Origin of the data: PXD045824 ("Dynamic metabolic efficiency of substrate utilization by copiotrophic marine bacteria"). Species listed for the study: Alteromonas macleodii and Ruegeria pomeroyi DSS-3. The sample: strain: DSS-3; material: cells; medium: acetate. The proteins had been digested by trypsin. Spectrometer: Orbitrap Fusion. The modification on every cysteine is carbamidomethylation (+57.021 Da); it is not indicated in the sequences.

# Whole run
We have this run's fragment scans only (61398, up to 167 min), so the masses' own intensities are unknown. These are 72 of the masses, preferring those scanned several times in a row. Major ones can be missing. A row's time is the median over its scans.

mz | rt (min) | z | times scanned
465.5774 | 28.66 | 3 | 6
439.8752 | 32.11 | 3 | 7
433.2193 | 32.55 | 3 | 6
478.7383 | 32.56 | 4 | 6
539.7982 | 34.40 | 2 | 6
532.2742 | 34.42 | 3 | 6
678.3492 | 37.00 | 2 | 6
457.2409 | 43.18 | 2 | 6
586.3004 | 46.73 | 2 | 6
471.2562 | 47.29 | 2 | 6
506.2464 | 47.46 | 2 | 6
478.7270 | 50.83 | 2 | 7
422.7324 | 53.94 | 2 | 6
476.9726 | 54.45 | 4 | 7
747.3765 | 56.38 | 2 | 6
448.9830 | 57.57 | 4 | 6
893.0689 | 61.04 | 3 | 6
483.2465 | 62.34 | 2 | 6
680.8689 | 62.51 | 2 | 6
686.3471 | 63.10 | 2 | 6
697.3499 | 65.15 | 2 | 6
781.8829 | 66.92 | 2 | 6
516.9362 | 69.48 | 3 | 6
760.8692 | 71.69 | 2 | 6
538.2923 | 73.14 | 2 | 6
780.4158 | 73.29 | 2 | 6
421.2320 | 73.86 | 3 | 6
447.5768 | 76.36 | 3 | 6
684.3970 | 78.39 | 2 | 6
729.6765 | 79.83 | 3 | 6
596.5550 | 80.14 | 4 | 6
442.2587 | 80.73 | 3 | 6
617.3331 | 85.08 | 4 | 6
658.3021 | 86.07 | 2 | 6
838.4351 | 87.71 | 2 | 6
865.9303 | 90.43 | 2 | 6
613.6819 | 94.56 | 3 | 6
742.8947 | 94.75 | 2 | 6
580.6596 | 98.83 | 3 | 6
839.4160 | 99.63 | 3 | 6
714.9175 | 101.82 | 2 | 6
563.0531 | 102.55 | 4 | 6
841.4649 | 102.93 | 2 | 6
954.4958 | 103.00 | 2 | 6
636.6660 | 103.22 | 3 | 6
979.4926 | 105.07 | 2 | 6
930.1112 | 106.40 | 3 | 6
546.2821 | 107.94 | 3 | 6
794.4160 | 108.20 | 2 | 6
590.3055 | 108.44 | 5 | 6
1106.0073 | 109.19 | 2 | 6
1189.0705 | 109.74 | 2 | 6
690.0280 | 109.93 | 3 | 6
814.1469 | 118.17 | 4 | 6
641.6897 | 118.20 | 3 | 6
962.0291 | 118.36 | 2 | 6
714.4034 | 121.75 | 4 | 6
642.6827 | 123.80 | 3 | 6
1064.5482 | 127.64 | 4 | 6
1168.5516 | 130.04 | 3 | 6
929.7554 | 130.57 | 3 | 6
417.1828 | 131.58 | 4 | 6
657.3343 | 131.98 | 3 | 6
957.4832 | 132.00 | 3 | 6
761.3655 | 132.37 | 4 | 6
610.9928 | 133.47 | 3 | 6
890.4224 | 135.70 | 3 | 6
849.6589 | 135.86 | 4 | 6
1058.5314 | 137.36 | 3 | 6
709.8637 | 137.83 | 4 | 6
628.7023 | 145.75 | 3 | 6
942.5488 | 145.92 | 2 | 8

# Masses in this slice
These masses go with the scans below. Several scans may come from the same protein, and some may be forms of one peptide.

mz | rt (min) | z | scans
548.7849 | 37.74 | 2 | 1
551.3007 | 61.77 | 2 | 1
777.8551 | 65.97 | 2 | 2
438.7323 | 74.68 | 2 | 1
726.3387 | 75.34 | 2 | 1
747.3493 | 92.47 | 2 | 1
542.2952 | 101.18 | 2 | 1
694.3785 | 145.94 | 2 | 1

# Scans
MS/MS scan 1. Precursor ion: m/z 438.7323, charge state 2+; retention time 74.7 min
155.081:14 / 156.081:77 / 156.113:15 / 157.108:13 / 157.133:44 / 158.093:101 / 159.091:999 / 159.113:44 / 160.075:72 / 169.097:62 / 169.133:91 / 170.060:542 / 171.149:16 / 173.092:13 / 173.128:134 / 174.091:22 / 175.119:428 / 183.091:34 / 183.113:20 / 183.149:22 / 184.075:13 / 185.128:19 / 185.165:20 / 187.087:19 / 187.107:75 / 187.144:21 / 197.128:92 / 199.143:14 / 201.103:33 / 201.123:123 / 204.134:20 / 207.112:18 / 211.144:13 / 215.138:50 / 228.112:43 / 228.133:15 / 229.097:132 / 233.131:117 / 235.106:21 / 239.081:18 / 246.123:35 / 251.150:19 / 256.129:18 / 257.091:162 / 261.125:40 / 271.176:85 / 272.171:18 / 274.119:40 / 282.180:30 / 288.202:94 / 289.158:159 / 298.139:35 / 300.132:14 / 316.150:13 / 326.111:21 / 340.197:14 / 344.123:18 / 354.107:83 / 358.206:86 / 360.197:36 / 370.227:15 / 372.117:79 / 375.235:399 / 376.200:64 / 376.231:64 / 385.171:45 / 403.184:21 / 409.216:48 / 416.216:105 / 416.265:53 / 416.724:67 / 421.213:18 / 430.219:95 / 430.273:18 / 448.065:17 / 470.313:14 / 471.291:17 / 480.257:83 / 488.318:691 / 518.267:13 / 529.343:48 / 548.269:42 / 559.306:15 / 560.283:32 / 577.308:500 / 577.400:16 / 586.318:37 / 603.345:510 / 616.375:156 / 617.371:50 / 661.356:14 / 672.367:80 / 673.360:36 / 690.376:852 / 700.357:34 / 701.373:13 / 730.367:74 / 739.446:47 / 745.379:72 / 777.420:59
Top hit: WSDISLR
Probability: 99%
Peak annotations:
ion	m/z
y1-H2O	157.108
y1-NH3	158.093
W immonium	159.091
int(IS-CO)	173.128
y1	175.119
int(IS-H2O)	183.113
int(IS)	201.123
a2	246.123
y2-NH3	271.176
b2	274.119
y2	288.202
int(SDI-H2O)	298.139
int(SDI)	316.150
y3-NH3	358.206
y3	375.235
int(SDIS)	403.184
prec-NH3^2	430.219
y4-NH3	471.291
y4	488.318
y5-NH3	586.318
y5	603.345
y6-H2O	672.367
y6	690.376
Likely also present: VSIPASFR [z=2] - b2 187.107, y3 409.216, y4 480.257, y5 577.308, y7 777.420

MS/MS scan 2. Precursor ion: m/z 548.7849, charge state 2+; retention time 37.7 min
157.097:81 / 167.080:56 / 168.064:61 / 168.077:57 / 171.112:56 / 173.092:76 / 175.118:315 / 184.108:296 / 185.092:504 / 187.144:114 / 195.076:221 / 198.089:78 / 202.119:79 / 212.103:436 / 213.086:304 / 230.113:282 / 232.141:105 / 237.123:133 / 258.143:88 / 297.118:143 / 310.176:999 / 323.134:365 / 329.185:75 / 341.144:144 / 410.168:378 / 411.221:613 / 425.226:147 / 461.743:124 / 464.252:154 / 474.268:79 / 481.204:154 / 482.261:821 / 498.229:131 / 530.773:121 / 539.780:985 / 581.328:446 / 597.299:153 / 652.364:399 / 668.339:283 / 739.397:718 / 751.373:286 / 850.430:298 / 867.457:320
Top hit: QTQSAVATYK
Probability: 99%
Peak annotations:
ion	m/z
int(AV)	171.112
int(AT)	173.092
a2	202.119
b2-H2O	212.103
b2-NH3	213.086
b2	230.113
int(SAV)	258.143
y2	310.176
b3-NH3	341.144
y3	411.221
y8-H2O^2	425.226
y4-H2O	464.252
y4	482.261
b5-H2O	498.229
prec-H2O^2	539.780
y5	581.328
b6-H2O	597.299
y6	652.364
b7-H2O	668.339
y7	739.397
y8-NH3	850.430
y8	867.457

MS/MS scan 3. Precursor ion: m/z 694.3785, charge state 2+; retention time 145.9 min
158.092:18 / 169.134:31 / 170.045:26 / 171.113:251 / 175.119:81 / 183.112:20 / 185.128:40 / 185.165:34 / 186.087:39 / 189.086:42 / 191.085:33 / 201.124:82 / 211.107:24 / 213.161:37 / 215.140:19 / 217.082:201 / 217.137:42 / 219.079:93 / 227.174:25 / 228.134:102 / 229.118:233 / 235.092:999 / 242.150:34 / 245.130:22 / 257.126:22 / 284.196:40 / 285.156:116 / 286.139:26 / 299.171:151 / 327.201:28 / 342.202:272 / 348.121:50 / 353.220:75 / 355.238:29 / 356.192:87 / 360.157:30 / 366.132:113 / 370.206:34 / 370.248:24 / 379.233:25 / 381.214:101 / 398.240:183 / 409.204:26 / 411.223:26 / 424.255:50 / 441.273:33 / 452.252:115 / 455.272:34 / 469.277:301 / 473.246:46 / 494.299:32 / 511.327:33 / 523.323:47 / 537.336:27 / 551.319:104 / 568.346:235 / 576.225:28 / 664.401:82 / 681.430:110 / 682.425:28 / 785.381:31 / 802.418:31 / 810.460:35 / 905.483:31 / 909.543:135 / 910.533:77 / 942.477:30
Top hit: AVLNAVILDLMSE
Probability: 99%
Peak annotations:
ion	m/z
int(NA-CO)	158.092
b2	171.113
int(VL-CO)	185.165
int(NA)	186.087
int(MS-CO)	191.085
int(LD-CO)	201.124
int(VL)	213.161
y2-H2O	217.082
int(LM-CO)	217.137
int(MS)	219.079
int(IL)	227.174
int(LN)	228.134
int(LD)	229.118
y2	235.092
int(LM)	245.130
b3	284.196
int(NAV)	285.156
int(LNA)	299.171
int(VLN)	327.201
int(ILD)	342.202
y3-H2O	348.121
int(DLM)	360.157
y3	366.132
b4-NH3	381.214
b4	398.240
int(VILD)	441.273
b5-NH3	452.252
b5	469.277
int(LDLM)	473.246
b6-NH3	551.319
b6	568.346
b7-NH3	664.401
b7	681.430
b9	909.543

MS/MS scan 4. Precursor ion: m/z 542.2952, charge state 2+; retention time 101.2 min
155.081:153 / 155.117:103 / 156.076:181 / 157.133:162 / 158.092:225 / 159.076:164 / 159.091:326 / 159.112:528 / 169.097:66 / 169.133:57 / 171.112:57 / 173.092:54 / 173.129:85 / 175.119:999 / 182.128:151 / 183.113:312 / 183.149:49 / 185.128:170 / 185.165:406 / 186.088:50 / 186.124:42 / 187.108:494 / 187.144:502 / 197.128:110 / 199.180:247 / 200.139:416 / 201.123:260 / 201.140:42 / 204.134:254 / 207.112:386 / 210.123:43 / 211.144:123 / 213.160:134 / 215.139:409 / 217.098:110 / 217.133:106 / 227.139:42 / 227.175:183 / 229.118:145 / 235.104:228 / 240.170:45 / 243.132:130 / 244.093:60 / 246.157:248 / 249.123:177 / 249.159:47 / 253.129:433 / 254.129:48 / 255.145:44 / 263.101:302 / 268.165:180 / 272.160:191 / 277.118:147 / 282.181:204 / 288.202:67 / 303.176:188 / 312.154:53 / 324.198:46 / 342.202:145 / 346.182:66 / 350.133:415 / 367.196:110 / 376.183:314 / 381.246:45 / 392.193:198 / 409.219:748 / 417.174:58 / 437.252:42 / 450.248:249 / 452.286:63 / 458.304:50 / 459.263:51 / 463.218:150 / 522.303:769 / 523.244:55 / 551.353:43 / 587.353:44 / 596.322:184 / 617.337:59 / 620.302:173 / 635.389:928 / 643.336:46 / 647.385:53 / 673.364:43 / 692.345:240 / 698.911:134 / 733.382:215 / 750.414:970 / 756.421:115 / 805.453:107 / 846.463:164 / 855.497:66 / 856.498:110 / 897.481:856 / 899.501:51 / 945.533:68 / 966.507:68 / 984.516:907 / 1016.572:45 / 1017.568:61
Top hit: VSFDLIYAR
Probability: 99%
Peak annotations:
ion	m/z
y1-NH3	158.092
a2	159.112
b2-H2O	169.097
y1	175.119
b2	187.108
int(LI-CO)	199.180
int(DL-CO)	201.123
int(LI)	227.175
int(DL)	229.118
y2	246.157
int(FD)	263.101
int(DLI)	342.202
int(SFD)	350.133
y6-NH3^2	367.196
int(FDL)	376.183
y3-NH3	392.193
y3	409.219
int(SFDL)	463.218
y4	522.303
y5	635.389
y6-NH3	733.382
y6	750.414
y7	897.481
y8-H2O	966.507
y8	984.516

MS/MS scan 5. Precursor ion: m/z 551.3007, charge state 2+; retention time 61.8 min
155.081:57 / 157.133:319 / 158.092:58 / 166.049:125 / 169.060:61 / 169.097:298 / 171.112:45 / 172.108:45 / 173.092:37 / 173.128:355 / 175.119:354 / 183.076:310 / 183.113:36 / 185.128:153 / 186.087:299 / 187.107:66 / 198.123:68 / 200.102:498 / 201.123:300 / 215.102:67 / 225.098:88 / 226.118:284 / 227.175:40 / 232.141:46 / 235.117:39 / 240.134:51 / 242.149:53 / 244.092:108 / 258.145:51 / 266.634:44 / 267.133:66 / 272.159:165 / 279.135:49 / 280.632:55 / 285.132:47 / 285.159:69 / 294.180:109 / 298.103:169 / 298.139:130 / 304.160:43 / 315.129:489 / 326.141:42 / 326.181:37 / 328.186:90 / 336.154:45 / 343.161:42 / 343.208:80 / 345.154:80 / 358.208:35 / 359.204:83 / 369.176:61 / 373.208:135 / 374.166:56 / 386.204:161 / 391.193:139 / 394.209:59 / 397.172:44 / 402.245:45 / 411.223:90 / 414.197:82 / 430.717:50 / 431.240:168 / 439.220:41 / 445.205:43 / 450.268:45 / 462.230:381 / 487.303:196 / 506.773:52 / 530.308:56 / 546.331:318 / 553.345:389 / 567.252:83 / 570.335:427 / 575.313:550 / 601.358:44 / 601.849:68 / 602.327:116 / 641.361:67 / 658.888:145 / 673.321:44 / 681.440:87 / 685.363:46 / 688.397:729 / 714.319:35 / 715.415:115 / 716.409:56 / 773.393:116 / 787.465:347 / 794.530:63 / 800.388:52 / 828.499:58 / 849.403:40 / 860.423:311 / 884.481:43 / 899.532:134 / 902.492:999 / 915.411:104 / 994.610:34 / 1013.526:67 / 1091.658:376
Top hit: AQDVLLASER
Probability: 99%
Peak annotations:
ion	m/z
y1-NH3	158.092
a2	172.108
y1	175.119
b2-NH3	183.076
b2	200.102
int(LAS)	272.159
b3-NH3	298.103
y2	304.160
b3	315.129
int(DVL)	328.186
int(QDV)	343.161
y3-NH3	374.166
a4	386.204
y3	391.193
b4-NH3	397.172
b4	414.197
y4-NH3	445.205
y4	462.230
y9-H2O^2	506.773
y5	575.313
y6	688.397
y7	787.465
y8-H2O	884.481
y8	902.492
y9-NH3	1013.526
Likely also present: ALDDDPAGIGR [z=2] - b2 185.128, y2 232.141, y4 402.245, y6 570.335, y7 685.363, y8 800.388, y9 915.411

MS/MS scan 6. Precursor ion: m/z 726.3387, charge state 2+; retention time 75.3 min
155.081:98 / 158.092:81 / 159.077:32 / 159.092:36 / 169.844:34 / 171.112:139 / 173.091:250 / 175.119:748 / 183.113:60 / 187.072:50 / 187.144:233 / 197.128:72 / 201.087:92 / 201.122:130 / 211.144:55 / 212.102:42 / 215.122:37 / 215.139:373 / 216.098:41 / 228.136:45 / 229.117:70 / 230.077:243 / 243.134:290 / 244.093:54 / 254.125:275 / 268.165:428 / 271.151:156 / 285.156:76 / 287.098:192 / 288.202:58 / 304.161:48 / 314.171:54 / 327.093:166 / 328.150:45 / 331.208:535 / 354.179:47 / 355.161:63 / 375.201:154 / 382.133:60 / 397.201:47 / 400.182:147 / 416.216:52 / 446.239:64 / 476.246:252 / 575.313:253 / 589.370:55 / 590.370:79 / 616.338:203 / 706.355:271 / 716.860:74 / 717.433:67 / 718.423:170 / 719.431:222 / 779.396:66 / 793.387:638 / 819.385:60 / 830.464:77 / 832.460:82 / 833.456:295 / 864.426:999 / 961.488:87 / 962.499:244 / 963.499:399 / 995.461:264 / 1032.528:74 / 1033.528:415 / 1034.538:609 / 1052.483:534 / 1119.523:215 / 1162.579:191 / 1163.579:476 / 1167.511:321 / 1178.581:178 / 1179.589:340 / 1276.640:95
Top hit: LGNDGMASMVTAER
Probability: 90%
Peak annotations:
ion	m/z
y1-NH3	158.092
b2	171.112
y1	175.119
b3	285.156
int(GND)	287.098
y2	304.161
y3	375.201
y7^2	397.201
b4	400.182
y4	476.246
y5	575.313
y6	706.355
y7	793.387
y8	864.426
y9	995.461
y10	1052.483
y11	1167.511

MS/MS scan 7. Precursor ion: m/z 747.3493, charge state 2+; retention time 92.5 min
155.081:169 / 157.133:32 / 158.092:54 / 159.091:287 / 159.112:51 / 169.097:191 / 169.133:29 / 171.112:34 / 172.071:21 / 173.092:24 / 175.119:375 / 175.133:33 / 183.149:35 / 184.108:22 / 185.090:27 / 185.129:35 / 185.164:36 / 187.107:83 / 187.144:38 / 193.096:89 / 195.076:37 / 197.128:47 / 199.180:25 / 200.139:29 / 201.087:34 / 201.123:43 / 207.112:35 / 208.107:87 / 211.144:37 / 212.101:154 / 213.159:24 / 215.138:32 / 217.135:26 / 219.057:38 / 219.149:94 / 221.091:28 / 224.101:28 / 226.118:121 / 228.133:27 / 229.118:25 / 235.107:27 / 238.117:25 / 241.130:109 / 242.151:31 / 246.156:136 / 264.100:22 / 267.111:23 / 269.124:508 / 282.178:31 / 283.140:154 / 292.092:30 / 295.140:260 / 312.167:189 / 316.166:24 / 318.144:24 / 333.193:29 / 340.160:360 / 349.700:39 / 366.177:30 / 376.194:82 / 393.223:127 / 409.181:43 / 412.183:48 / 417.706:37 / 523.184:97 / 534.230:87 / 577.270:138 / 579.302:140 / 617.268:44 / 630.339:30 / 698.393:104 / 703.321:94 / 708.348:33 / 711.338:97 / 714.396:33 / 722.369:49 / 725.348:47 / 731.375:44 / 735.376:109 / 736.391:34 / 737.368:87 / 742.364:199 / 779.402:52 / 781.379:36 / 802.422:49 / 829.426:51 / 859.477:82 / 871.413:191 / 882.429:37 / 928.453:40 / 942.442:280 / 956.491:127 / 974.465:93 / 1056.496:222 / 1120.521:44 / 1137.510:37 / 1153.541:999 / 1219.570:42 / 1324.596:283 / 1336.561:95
Top hit: APGNPNAEYWFAR at M+1
Probability: 99%
Peak annotations:
ion	m/z
int(PG)	155.081
y1-NH3	158.092
W immonium	159.091
b2	169.097
int(GN)	172.071
int(AE-CO)	173.092
y1	175.119
int(NP-CO)	184.108
int(AE)	201.087
b3-H2O	208.107
int(NP)	212.101
b3	226.118
y2	246.156
int(PGN)	269.124
int(PNA)	283.140
a4	312.167
b4	340.160
int(PGNP)	366.177
y3-NH3	376.194
y3	393.223
int(PNAE)	412.183
b6-NH3	534.230
y9^2	577.270
y4	579.302
y12^2	711.338
y5-NH3	725.348
y5	742.364
y6	871.413
y7	942.442
y8	1056.496
y9	1153.541
y11	1324.596

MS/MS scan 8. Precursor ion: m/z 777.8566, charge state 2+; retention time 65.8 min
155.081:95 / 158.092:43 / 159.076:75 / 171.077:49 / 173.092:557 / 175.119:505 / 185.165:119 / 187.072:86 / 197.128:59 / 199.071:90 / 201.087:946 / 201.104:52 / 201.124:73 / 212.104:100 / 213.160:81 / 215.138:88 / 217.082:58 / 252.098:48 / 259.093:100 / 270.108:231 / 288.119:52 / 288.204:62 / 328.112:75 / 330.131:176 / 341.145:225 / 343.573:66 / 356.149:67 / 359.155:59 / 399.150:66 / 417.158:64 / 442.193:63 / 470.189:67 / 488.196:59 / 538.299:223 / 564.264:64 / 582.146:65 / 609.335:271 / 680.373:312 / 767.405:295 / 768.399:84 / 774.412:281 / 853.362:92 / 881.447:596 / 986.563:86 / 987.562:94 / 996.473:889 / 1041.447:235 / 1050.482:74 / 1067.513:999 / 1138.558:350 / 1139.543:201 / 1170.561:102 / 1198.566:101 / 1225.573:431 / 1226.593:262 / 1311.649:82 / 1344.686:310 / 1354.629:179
Top hit: AEESAADNSAASYLR
Probability: 99%
Peak annotations:
ion	m/z
y1-NH3	158.092
int(SA)	159.076
a2	173.092
y1	175.119
int(AD)	187.072
int(ES-H2O)	199.071
b2	201.087
int(ES)	217.082
int(EE)	259.093
int(ESA-H2O)	270.108
int(ESA)	288.119
y2	288.204
b3	330.131
int(ESAA)	359.155
b4-H2O	399.150
b4	417.158
b5-H2O	470.189
b5	488.196
y4	538.299
y5	609.335
y6	680.373
y7	767.405
y8	881.447
y9	996.473
y10-NH3	1050.482
y10	1067.513
y11	1138.558
y12	1225.573
y13	1354.629

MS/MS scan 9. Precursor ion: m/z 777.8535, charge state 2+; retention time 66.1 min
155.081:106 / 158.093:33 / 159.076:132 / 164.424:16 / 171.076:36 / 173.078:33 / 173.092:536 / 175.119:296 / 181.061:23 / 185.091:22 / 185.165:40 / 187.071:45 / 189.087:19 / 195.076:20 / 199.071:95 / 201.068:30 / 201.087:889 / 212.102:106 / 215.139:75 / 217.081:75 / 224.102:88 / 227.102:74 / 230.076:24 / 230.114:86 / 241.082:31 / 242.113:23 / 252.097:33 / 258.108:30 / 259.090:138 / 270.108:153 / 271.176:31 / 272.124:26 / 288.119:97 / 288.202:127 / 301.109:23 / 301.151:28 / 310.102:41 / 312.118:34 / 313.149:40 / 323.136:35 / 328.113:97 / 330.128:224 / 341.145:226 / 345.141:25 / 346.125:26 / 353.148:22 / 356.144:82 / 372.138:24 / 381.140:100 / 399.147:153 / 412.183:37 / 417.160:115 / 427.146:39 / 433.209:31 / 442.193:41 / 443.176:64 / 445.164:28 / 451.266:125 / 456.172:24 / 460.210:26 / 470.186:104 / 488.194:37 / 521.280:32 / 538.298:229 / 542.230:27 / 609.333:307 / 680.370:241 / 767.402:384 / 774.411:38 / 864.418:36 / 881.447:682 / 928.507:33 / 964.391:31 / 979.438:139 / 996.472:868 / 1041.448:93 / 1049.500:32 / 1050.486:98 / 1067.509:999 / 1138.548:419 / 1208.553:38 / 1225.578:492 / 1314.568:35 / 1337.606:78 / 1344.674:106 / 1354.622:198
The same precursor as scan 8 and at about the same time. The peaks in common include that scan's y6, y7, y8, y9, y10, y11, y12 and y13.
Top hit: AEESAADNSAASYLR
Probability: 99%
Peak annotations:
ion	m/z
y1-NH3	158.093
int(SA)	159.076
a2	173.092
y1	175.119
int(AD)	187.071
int(ES-CO)	189.087
int(ES-H2O)	199.071
b2	201.087
int(SAA-H2O)	212.102
int(ES)	217.081
int(DN)	230.076
int(SAA)	230.114
int(EE-H2O)	241.082
int(AAD)	258.108
int(EE)	259.090
int(ESA-H2O)	270.108
y2-NH3	271.176
int(ESA)	288.119
y2	288.202
b3-H2O	312.118
int(EES-H2O)	328.113
b3	330.128
int(SAAD)	345.141
int(EES)	346.125
b4-H2O	399.147
b4	417.160
y3	451.266
b5-H2O	470.186
b5	488.194
y4	538.298
y5	609.333
y6	680.370
y7	767.402
y8-NH3	864.418
y8	881.447
y9-NH3	979.438
y9	996.472
y10-H2O	1049.500
y10-NH3	1050.486
y10	1067.509
y11	1138.548
y12-NH3	1208.553
y12	1225.578
y13	1354.622

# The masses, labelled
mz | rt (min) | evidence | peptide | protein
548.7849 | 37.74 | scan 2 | QTQSAVATYK | Peptidase, M48 family (Q5LQA3)
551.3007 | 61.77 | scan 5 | AQDVLLASER | Peptidase, M48 family (Q5LQA3)
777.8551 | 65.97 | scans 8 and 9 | AEESAADNSAASYLR | Peptidase, M48 family (Q5LQA3)
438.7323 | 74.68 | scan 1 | WSDISLR | Peptidase, M48 family (Q5LQA3)
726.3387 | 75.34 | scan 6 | LGNDGMASMVTAER | Peptidase, M48 family (Q5LQA3)
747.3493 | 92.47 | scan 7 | APGNPNAEYWFAR at M+1 | Peptidase, M48 family (Q5LQA3)
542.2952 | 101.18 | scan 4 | VSFDLIYAR | Heme chaperone HemW (Q5LWF8)
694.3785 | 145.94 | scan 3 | AVLNAVILDLMSE | Heme chaperone HemW (Q5LWF8)

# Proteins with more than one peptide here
- Scans 1, 2, 5, 6, 7, 8 and 9: 6 peptides of Peptidase, M48 family (SPO2590, Q5LQA3). These scans cover residues 168-189, 237-249, 324-333, 390-403 and 434-443 of its 449 residues.
- Scans 3 and 4: 2 peptides of Heme chaperone HemW (SPO0006, Q5LWF8). These scans cover residues 161-169 and 373-385 of its 385 residues.